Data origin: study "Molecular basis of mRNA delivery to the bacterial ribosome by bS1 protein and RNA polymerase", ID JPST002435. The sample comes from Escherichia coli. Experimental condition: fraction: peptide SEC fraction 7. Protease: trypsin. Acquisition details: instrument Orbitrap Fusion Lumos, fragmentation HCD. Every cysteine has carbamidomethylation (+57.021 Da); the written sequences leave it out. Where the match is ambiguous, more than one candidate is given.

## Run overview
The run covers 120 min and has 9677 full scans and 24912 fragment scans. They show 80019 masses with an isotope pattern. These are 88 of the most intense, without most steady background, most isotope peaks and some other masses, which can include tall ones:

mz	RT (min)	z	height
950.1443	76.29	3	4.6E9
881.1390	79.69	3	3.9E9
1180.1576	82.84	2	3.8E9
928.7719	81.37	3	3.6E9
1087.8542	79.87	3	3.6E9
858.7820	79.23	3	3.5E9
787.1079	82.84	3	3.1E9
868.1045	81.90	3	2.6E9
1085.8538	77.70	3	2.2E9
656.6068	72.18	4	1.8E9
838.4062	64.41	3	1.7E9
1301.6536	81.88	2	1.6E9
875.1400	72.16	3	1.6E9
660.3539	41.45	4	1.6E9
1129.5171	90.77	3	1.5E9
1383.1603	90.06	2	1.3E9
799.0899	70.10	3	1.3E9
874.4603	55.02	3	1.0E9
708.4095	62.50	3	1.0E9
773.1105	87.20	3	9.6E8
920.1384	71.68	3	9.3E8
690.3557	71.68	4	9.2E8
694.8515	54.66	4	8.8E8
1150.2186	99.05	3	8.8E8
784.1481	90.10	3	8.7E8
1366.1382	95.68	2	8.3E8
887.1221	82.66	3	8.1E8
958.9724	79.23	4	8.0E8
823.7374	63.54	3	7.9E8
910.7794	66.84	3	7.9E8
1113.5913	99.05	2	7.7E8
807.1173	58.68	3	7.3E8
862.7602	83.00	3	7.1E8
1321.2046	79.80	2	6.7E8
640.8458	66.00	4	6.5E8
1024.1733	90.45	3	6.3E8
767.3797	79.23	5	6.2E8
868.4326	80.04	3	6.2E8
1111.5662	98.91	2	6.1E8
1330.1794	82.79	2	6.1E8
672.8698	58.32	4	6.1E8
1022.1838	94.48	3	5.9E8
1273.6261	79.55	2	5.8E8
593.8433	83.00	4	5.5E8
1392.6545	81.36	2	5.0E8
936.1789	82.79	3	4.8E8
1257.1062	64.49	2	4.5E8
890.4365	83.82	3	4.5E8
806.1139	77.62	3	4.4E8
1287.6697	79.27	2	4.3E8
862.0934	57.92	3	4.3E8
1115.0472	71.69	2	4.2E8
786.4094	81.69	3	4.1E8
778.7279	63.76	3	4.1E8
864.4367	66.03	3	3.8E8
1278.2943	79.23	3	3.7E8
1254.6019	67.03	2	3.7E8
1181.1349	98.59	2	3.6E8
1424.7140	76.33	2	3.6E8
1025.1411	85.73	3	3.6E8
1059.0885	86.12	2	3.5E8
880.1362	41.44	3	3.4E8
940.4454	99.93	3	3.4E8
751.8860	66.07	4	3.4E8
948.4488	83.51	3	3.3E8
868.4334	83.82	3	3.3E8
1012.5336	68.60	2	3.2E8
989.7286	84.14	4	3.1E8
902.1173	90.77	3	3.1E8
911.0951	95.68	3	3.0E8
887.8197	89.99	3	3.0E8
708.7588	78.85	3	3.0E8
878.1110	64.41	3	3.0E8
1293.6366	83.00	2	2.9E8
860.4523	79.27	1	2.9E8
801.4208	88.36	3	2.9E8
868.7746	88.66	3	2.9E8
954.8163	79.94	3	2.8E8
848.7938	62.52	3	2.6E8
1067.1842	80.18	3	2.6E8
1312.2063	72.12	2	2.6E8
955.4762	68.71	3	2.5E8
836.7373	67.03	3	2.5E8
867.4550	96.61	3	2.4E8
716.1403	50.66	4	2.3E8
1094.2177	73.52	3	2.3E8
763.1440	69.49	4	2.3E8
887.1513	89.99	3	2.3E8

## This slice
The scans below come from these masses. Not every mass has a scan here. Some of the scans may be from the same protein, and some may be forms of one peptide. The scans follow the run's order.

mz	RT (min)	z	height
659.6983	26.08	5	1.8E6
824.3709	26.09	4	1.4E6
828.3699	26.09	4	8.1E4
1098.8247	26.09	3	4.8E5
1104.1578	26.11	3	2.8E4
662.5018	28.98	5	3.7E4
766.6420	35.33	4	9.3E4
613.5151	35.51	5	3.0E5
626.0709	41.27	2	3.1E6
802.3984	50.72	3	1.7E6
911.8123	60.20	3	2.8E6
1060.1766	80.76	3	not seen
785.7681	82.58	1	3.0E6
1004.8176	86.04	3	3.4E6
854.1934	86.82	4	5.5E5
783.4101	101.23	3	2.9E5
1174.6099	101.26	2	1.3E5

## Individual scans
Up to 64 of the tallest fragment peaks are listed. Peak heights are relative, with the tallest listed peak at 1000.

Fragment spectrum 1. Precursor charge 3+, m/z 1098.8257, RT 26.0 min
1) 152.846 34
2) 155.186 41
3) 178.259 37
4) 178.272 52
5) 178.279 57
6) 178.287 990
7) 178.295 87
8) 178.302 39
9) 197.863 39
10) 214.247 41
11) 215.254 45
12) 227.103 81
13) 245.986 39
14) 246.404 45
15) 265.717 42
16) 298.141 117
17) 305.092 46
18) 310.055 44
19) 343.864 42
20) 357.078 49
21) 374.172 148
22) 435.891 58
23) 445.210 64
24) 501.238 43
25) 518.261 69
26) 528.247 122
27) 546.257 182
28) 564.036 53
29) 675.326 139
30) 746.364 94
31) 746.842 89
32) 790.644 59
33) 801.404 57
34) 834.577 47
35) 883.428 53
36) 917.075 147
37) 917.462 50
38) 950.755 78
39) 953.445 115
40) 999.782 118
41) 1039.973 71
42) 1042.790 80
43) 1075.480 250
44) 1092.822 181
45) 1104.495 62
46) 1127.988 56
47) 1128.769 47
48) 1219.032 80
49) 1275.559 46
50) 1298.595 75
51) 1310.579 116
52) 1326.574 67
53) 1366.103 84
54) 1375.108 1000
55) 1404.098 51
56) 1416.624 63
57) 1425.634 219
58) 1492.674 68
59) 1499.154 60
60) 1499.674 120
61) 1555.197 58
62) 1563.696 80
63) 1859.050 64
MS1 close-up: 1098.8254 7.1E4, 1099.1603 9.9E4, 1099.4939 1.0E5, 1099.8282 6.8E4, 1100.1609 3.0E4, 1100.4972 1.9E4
What each peak is: 1375.108: y26 2+ | 1425.634: y27 2+ | 546.257: b5 | 1092.822: precursor-H2O 3+ | 374.172: internal-PEF | 675.326: y6 | 528.247: b5-H2O | 999.782: y28 3+ | 298.141: b3 | 1310.579: b25 2+ | 953.445: y18 2+ | 746.364: y7 | 746.842: y15 2+ | 1366.103: y26-H2O 2+ | 227.103: internal-PE | 1042.790: y29 3+ | 1219.032: y23 2+ | 1563.696: y29 2+ | 1298.595: y13 | 518.261: a5 | 1492.674: y15 | 1326.574: y25 2+ | 445.210: b4 | 1416.624: y27-H2O 2+ | 1499.154: y28 2+ | 883.428: y8
Best candidate: APEFTPSQTEEGDLHYGHGEAGTHAPGMSQR, probability 0.90

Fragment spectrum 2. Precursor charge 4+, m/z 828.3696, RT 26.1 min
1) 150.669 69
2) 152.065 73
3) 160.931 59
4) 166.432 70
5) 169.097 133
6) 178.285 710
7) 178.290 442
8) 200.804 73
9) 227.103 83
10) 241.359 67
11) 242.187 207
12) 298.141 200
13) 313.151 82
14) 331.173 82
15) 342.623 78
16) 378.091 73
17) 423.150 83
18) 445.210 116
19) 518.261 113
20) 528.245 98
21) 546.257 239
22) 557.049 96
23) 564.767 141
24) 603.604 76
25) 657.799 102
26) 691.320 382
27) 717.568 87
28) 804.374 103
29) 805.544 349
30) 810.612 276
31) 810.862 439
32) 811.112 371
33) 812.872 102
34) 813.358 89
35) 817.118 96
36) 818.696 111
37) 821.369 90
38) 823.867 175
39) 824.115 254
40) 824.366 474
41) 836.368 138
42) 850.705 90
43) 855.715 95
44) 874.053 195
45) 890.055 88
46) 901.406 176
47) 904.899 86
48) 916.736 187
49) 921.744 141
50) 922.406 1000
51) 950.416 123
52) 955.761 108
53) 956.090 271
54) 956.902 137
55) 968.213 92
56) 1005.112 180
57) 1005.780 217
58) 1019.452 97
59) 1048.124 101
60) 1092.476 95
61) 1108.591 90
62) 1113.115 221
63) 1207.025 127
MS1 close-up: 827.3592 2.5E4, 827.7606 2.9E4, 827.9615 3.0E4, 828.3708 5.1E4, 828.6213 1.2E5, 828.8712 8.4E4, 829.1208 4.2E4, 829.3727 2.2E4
Against scan 1, this peptide measures about 15.99 Da heavier. The peaks in common include that scan's b3, b4 and b5. Shifted by that mass, divided by the ion's charge: scan 1's y6 to 691.320, y28 3+ to 1005.112, y29 3+ to 1048.124.
What each peak is: 922.406: y26 3+ | 824.366: precursor-NH3 4+ 13C | 810.862: y30 4+ 13C | 691.320: y6 | 811.112: y30 4+ 13C2 | 810.612: y30 4+ | 956.090: y27 3+ | 824.115: precursor-NH3 4+ | 546.257: b5 | 298.141: b3 | 874.053: b25 3+ | 1005.112: y28 3+ | 823.867: precursor-H2O 4+ | 564.767: y11 2+ | 836.368: y16 2+ | 169.097: b2 | 445.210: b4 | 518.261: a5 | 804.374: y16-CH4SO 2+ | 657.799: y13 2+ | 1048.124: y29 3+ | 528.245: b5-H2O | 890.055: y25 3+ | 904.899: y17 2+ | 313.151: internal-PSQ | 603.604: y17 3+
Best candidate: APEFTPSQTEEGDLHYGHGEAGTHAPGM[+15.9949]SQR, probability 0.90

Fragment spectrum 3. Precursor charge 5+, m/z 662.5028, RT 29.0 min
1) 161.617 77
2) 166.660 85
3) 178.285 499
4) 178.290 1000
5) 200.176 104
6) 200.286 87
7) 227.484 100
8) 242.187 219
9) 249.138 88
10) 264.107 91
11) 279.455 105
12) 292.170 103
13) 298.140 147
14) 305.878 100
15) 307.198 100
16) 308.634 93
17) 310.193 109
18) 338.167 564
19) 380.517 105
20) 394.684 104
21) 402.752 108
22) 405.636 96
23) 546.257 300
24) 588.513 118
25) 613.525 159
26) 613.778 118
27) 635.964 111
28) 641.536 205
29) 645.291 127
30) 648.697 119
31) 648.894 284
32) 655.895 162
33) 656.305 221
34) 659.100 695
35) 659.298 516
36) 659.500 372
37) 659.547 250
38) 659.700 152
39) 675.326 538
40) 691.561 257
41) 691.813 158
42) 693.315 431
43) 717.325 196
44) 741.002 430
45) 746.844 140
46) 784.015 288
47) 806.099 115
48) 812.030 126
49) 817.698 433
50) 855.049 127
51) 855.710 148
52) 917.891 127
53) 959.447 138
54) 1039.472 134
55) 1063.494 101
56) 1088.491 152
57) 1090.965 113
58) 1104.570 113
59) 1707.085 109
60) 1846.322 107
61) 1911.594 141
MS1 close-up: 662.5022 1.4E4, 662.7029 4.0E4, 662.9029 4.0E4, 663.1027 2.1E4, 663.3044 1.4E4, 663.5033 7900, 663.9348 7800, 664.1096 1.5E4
What each peak is: 659.100: precursor-NH3 5+ | 338.167: y6 2+ | 675.326: y6 | 659.298: precursor-NH3 5+ 13C | 817.698: y23 3+ | 693.315: y20 3+ | 741.002: y21 3+ | 659.500: precursor-NH3 5+ 13C2 | 546.257: b5 | 784.015: y22 3+ | 1088.491: b10 | 659.700: precursor-NH3 5+ 13C3 | 298.140: b3 | 746.844: y15 2+ | 959.447: b9 | 1039.472: y20 2+ | 855.049: b24 3+ | 635.964: y18 3+
Best candidate: APEFTPSQTEE[+14.0157]GDLHYGHGEAGTHAPGMSQR, probability 0.30; else APEFTPSQTE[+14.0157]EGDLHYGHGEAGTHAPGMSQR, probability 0.10
Localization is not certain.

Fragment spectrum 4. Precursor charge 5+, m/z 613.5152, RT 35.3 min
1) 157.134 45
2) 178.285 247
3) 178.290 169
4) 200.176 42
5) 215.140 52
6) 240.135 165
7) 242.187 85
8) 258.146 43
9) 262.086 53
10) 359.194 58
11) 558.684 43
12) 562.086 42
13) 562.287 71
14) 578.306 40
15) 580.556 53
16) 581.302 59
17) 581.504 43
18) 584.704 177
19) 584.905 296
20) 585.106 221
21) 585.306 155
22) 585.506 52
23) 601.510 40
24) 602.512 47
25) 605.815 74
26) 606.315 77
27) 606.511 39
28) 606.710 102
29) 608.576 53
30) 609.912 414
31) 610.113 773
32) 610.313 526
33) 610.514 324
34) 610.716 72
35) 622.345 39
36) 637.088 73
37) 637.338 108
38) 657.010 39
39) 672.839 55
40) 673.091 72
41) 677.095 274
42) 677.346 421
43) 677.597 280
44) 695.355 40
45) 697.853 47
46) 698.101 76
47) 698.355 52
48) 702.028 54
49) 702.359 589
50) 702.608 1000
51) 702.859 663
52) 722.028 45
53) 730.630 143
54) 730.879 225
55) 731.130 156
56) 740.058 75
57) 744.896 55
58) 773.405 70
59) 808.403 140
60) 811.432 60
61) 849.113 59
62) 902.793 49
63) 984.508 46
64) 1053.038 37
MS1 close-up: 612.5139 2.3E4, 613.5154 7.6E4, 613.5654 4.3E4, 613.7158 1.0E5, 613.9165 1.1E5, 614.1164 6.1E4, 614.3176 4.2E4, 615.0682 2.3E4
What each peak is: 610.113: precursor-NH3 5+ | 610.313: precursor-NH3 5+ 13C | 609.912: precursor-H2O 5+ | 610.514: precursor-NH3 5+ 13C2 | 584.905: y26 5+ 13C | 585.106: y26 5+ 13C2 | 584.704: y26 5+ | 240.135: b3-H2O | 585.306: y26 5+ 13C3 | 808.403: y7 | 637.338: y17 3+ | 610.716: precursor-NH3 5+ 13C3 | 562.287: y25 5+ 13C | 773.405: y21 3+ | 849.113: y23 3+ | 359.194: b4 | 744.896: y13 2+ | 702.028: y19 3+ | 258.146: b3 | 562.086: y25 5+ | 578.306: y10 2+ | 695.355: y12 2+ | 622.345: y5
Best candidate: GSLTCNLTIHGVQGHVAYPHLADNPVHR, probability 0.90

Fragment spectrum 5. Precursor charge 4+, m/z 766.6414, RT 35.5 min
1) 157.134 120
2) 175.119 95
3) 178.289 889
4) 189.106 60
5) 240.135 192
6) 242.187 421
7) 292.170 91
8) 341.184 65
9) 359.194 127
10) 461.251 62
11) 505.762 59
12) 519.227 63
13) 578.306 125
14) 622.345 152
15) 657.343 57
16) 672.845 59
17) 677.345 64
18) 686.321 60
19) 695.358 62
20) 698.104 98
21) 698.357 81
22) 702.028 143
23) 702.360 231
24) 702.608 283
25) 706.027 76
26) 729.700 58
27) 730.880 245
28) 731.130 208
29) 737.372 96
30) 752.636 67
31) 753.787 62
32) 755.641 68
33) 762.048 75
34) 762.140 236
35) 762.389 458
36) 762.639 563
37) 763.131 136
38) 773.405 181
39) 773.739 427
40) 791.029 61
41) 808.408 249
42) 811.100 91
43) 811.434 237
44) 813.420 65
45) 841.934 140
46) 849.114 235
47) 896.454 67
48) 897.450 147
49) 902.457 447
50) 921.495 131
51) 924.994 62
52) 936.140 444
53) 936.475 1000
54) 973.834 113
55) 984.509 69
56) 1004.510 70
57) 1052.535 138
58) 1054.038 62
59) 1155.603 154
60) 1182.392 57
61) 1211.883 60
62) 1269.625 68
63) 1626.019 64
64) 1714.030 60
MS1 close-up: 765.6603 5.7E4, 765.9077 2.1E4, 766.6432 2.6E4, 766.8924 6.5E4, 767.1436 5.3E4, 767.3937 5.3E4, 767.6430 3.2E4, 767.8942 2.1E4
The same neutral mass as scan 4, in a different charge state and at about the same time. The peaks in common include that scan's b4, y5, y7, y10 2+, y12 2+, y19 3+, y21 3+ and y23 3+.
What each peak is: 936.475: y25 3+ 13C | 762.639: precursor-NH3 4+ 13C | 762.389: precursor-NH3 4+ | 902.457: y24 3+ | 936.140: y25 3+ | 773.739: y21 3+ 13C | 702.608: y25 4+ 13C | 808.408: y7 | 811.434: y22 3+ 13C | 762.140: precursor-H2O 4+ | 849.114: y23 3+ | 702.360: y25 4+ | 240.135: b3-H2O | 773.405: y21 3+ | 1155.603: y10 | 622.345: y5 | 897.450: y16-NH3 2+ | 702.028: y19 3+ | 841.934: y15 2+ | 1052.535: y19 2+ | 921.495: y8 | 359.194: b4 | 578.306: y10 2+ | 973.834: y26 3+ | 737.372: y6 | 175.119: y1 | 811.100: y22 3+ | 1269.625: b24-H2O 2+ | 813.420: y14 2+ | 341.184: b4-H2O | 519.227: b5 | 461.251: y8 2+ | 695.358: y12 2+
Best candidate: GSLTCNLTIHGVQGHVAYPHLADNPVHR, probability 0.99

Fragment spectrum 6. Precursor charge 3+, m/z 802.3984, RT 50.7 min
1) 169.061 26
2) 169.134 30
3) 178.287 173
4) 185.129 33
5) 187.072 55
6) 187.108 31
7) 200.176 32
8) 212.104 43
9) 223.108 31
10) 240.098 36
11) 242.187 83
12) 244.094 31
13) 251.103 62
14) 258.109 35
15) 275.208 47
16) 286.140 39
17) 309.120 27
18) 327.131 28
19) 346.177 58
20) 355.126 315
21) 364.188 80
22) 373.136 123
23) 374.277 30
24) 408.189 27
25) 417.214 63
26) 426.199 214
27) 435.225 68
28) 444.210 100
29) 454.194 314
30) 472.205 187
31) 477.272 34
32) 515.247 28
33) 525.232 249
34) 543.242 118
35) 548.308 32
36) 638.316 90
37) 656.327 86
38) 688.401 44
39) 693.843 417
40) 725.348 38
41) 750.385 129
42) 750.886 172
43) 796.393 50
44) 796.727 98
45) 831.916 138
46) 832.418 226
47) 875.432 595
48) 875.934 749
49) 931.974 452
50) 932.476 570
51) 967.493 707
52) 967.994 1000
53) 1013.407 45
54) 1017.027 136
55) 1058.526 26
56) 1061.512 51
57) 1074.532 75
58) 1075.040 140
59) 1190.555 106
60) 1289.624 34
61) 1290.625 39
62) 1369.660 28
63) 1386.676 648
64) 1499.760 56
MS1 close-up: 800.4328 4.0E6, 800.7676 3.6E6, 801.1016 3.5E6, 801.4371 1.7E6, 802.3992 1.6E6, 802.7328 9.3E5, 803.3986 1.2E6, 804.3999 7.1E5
What each peak is: 967.994: y17 2+ 13C | 875.934: y15 2+ 13C | 967.493: y17 2+ | 1386.676: y12 | 875.432: y15 2+ | 932.476: y8 | 931.974: y16 2+ | 693.843: y12 2+ | 355.126: b4-H2O | 454.194: b5-H2O | 525.232: b6-H2O | 832.418: y14 2+ 13C | 472.205: b5 | 750.886: y13 2+ 13C | 1075.040: y19 2+ 13C | 831.916: y14 2+ | 1017.027: y18 2+ | 750.385: y13 2+ | 373.136: b4 | 543.242: b6 | 1190.555: y10 | 444.210: a5 | 796.727: precursor-NH3 3+ | 638.316: b7-H2O | 656.327: b7 | 364.188: internal-ISY | 1074.532: y19 2+ | 435.225: internal-AISY | 251.103: internal-SY | 346.177: internal-ISY-H2O | 1499.760: y13 | 187.072: b2 | 1061.512: y9 | 796.393: precursor-H2O 3+ | 275.208: y2 | 688.401: y6 | 1290.625: y11 13C | 286.140: internal-ADV | 725.348: b8-H2O | 240.098: b3-H2O | 258.109: b3 | 1289.624: y11 | 477.272: internal-ISYL | 185.129: internal-AI | 223.108: internal-SY-CO | 244.094: internal-QD | 374.277: y3 | 515.247: a6 | 1369.660: y12-NH3 | 169.061: b2-H2O
Best candidate: EGADVAISYLPVEEEDAQDVKK, probability 0.99

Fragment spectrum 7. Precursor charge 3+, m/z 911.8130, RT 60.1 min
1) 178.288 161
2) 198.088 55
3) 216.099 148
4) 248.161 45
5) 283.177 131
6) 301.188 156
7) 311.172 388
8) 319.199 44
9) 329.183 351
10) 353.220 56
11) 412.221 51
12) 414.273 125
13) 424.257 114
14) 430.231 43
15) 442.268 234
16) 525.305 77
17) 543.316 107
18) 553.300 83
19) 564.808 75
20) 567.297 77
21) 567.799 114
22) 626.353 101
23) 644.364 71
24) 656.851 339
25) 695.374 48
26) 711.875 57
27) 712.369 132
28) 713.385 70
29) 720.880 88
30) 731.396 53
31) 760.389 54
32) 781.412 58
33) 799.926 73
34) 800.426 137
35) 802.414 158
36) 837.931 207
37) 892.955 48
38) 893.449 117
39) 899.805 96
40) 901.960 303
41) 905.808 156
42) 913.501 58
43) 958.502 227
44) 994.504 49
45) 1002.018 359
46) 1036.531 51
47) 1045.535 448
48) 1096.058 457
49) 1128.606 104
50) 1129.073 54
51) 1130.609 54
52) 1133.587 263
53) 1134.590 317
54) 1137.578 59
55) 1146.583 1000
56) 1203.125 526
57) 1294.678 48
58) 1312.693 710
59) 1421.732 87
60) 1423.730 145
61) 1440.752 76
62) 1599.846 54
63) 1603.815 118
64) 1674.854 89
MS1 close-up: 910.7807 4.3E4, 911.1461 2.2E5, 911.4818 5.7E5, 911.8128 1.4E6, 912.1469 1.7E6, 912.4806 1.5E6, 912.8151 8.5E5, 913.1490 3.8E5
What each peak is: 1146.583: y21 2+ | 1312.693: y12 | 1203.125: y22 2+ | 1096.058: y20 2+ | 1045.535: y19 2+ | 311.172: b4-H2O | 1002.018: y18 2+ | 329.183: b4 | 656.851: y12 2+ | 901.960: y16 2+ | 442.268: b5 | 958.502: y17 2+ | 837.931: y15 2+ | 802.414: y14 2+ | 301.188: y3-H2O | 905.808: precursor-H2O 3+ | 216.099: b3 | 1423.730: y13-NH3 | 712.369: y13-NH3 2+ | 414.273: a5 | 1603.815: y14 | 893.449: y16-NH3 2+ | 424.257: b5-H2O | 543.316: b6 | 1128.606: y10 | 626.353: b7-H2O | 1674.854: y15 | 720.880: y13 2+ | 1421.732: b14 | 553.300: y5 | 525.305: b6-H2O | 1440.752: y13 | 564.808: y10 2+ | 644.364: b7 | 713.385: b8-H2O | 1137.578: y21-H2O 2+ | 913.501: b10-H2O | 781.412: y7 | 711.875: y13-H2O 2+ | 198.088: b3-H2O | 1130.609: b12 | 731.396: b8 | 1036.531: y19-H2O 2+ | 892.955: y16-H2O 2+ | 1294.678: y12-H2O | 248.161: y2 | 319.199: y3
Best candidate: GASIITTSSIQAYQPSPHLLDYAATK, probability 0.99

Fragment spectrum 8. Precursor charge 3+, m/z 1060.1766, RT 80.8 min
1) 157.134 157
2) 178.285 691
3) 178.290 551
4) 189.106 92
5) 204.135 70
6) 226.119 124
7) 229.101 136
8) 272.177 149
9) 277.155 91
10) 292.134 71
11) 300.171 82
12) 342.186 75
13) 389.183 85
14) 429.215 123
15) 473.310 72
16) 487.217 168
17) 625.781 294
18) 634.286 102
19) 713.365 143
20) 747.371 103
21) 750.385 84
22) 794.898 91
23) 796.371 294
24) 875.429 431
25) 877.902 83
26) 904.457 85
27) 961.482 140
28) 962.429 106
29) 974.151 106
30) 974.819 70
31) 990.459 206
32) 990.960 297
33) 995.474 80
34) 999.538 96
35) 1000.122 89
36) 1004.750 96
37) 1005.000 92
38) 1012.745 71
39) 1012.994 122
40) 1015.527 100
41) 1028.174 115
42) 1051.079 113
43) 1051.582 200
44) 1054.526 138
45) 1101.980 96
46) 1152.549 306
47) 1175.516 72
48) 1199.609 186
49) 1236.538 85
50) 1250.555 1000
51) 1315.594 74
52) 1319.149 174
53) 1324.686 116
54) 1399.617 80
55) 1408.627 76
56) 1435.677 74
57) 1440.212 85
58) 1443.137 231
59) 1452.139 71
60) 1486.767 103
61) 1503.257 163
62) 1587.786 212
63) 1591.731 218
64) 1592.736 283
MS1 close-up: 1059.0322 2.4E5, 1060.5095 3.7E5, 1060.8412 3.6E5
What each peak is: no assignments
Best candidate: none found

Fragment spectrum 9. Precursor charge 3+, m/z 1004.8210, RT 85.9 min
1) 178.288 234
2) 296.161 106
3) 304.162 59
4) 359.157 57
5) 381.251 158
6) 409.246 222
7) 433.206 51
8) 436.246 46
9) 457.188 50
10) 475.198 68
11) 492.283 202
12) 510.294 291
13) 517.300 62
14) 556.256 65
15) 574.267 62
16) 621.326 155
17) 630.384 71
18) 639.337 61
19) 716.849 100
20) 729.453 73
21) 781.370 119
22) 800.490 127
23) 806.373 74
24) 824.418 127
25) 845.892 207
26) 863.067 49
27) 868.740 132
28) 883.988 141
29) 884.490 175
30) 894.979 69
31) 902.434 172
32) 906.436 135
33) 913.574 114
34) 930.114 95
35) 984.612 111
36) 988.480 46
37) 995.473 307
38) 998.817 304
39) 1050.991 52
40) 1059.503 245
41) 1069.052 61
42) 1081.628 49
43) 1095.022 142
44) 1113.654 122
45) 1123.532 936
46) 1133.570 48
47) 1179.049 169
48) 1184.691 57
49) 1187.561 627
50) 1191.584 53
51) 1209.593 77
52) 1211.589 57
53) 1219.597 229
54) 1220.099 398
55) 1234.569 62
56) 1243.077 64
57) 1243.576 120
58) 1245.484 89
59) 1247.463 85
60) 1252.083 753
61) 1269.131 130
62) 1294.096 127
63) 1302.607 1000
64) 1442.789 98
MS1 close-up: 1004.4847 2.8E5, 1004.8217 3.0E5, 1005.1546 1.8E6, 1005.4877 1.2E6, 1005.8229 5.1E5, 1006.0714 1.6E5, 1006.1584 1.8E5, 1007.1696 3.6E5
What each peak is: 1302.607: y21 2+ | 1123.532: y18 2+ | 1252.083: y20 2+ | 1187.561: y19 2+ | 995.473: y15 2+ | 998.817: precursor-H2O 3+ | 510.294: b5 | 1059.503: y16 2+ | 409.246: b4 | 845.892: y13 2+ | 492.283: b5-H2O | 902.434: y14 2+ | 1179.049: y19-NH3 2+ | 381.251: a4 | 621.326: b6-H2O | 1095.022: y17 2+ | 906.436: y22 3+ | 1294.096: y21-NH3 2+ | 824.418: b8 | 1243.576: y20-NH3 2+ | 781.370: y12 2+ | 296.161: b3 | 716.849: y11 2+ | 930.114: y23 3+ | 1209.593: b11 | 806.373: y6 | 1243.077: y20-H2O 2+ | 639.337: b6 | 304.162: y2 | 359.157: internal-TEQ | 1191.584: b11-H2O | 1050.991: y16-NH3 2+ | 433.206: y3
Best candidate: [-17.0265]-QIALTEQGAQWLEENREQVEMIEER, probability 0.99

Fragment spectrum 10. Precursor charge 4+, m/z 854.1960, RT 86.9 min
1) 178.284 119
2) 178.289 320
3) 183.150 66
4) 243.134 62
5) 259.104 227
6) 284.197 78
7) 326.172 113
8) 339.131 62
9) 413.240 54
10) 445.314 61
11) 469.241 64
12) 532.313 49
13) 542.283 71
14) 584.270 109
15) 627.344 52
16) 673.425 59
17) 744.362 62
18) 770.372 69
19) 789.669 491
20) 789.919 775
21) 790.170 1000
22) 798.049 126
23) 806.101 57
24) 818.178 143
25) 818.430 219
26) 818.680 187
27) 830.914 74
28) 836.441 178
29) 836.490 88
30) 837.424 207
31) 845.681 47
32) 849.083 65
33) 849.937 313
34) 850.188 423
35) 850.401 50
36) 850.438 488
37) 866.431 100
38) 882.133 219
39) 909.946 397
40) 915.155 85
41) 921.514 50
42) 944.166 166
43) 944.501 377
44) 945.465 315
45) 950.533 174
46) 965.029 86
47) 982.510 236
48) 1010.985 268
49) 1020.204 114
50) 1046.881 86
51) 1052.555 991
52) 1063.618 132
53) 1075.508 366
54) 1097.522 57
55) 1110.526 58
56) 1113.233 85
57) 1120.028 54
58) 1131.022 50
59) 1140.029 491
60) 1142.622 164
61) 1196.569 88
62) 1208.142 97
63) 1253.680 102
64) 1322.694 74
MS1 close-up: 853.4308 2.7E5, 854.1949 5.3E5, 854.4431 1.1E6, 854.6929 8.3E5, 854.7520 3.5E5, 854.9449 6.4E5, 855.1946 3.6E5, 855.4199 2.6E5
What each peak is: 790.170: y29 4+ 13C2 | 1052.555: y29 3+ | 789.919: y29 4+ 13C | 789.669: y29 4+ | 850.438: precursor-NH3 4+ 13C2 | 850.188: precursor-NH3 4+ 13C | 944.501: y26 3+ 13C | 849.937: precursor-NH3 4+ | 982.510: y27 3+ | 259.104: b3 | 882.133: y24 3+ | 818.430: y30 4+ 13C | 818.680: y30 4+ 13C2 | 950.533: y8 | 944.166: y26 3+ | 1142.622: y21 2+ | 818.178: y30 4+ | 1063.618: y9 | 1020.204: y28 3+ | 326.172: internal-PLD | 584.270: b6 | 1208.142: y22 2+ | 836.490: y7 | 965.029: y17 2+ | 915.155: y25 3+ | 1322.694: y24 2+ | 770.372: b8 | 469.241: b5 | 339.131: b4-NH3 | 445.314: y4 | 673.425: y6 | 1110.526: b22-H2O 2+ | 921.514: y16 2+ | 532.313: y9 2+
Best candidate: SGNPLDSVTQMGAQVSHGQLETILNYIDIGKK, probability 0.90

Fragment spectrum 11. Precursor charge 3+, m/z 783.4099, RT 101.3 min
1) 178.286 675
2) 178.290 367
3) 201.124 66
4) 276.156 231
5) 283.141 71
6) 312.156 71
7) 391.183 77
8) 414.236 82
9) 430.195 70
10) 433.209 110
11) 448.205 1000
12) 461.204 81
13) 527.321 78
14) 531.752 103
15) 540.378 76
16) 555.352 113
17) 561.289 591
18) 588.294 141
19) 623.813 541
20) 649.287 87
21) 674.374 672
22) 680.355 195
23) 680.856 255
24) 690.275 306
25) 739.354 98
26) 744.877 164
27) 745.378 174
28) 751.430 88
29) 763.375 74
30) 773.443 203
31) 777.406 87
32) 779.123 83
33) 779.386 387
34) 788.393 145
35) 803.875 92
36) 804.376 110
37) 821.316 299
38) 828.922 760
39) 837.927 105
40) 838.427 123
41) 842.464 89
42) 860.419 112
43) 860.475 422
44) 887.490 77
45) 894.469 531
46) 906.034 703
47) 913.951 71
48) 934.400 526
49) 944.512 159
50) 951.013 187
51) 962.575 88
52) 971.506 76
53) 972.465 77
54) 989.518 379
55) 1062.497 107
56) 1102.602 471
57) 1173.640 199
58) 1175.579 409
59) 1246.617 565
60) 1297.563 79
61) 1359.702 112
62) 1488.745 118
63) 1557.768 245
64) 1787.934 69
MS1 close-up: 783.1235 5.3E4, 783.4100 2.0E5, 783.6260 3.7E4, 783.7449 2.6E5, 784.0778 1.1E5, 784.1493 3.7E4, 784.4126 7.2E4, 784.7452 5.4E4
What each peak is: 448.205: y4 | 828.922: b15-H2O 2+ | 674.374: y6 | 561.289: y5 | 1246.617: b11 | 623.813: b11 2+ | 894.469: b16 2+ | 934.400: b8 | 1102.602: y10 | 860.475: y8 | 1175.579: b10 | 779.386: b14-H2O 2+ | 989.518: y9 | 690.275: b6 | 821.316: b7 | 680.856: b12 2+ 13C | 1557.768: b14-H2O | 276.156: y2 | 773.443: y7 | 1173.640: y11 | 680.355: b12 2+ | 951.013: b17 2+ | 745.378: b13 2+ 13C | 744.877: b13 2+ | 944.512: y17 2+ | 788.393: b14 2+ | 588.294: b10 2+ | 838.427: b15 2+ 13C | 1488.745: b13 | 1359.702: b12 | 433.209: a4 | 1062.497: b9 | 837.927: b15 2+ | 531.752: b9 2+ | 842.464: y8-H2O | 777.406: precursor-H2O 3+ | 414.236: internal-LGDK | 461.204: b4 | 887.490: y16 2+ | 391.183: y3 | 971.506: y9-H2O | 430.195: y4-H2O | 1787.934: b16
Best candidate: [-17.0265]-QTTFNDMIKIALESVLLGDKE, probability 0.99

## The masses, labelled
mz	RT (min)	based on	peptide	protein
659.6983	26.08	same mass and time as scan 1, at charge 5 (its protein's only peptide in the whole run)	APEFTPSQTEEGDLHYGHGEAGTHAPGMSQR	hypB (rests on one peptide)
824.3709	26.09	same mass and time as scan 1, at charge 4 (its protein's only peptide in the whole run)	APEFTPSQTEEGDLHYGHGEAGTHAPGMSQR	hypB (rests on one peptide)
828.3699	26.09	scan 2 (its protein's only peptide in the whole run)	APEFTPSQTEEGDLHYGHGEAGTHAPGM[+15.9949]SQR	hypB (rests on one peptide)
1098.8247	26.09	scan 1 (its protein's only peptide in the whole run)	APEFTPSQTEEGDLHYGHGEAGTHAPGMSQR	hypB (rests on one peptide)
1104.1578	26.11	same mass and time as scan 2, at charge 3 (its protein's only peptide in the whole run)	APEFTPSQTEEGDLHYGHGEAGTHAPGM[+15.9949]SQR	hypB (rests on one peptide)
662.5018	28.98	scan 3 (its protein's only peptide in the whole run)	APEFTPSQTEE[+14.0157]GDLHYGHGEAGTHAPGMSQR (only a guess)	hypB, if the peptide is right (rests on one peptide)
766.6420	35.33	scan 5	GSLTCNLTIHGVQGHVAYPHLADNPVHR	dapE
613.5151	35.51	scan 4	GSLTCNLTIHGVQGHVAYPHLADNPVHR	dapE
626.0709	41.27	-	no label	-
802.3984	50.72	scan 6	EGADVAISYLPVEEEDAQDVKK	yghA
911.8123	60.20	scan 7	GASIITTSSIQAYQPSPHLLDYAATK	yghA
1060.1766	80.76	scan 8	no label	-
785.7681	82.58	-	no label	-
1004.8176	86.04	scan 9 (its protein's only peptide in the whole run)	[-17.0265]-QIALTEQGAQWLEENREQVEMIEER	yqjI (rests on one peptide)
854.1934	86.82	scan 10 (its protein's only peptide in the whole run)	SGNPLDSVTQMGAQVSHGQLETILNYIDIGKK	aldB (rests on one peptide)
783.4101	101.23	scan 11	[-17.0265]-QTTFNDMIKIALESVLLGDKE	deoD
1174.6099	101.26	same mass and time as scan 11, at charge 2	[-17.0265]-QTTFNDMIKIALESVLLGDKE	deoD

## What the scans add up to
- Scans 6 and 7: 2 peptides of Uncharacterized oxidoreductase YghA (yghA, P0AG85). These scans cover residues 72-93 and 178-203 of its 294 residues.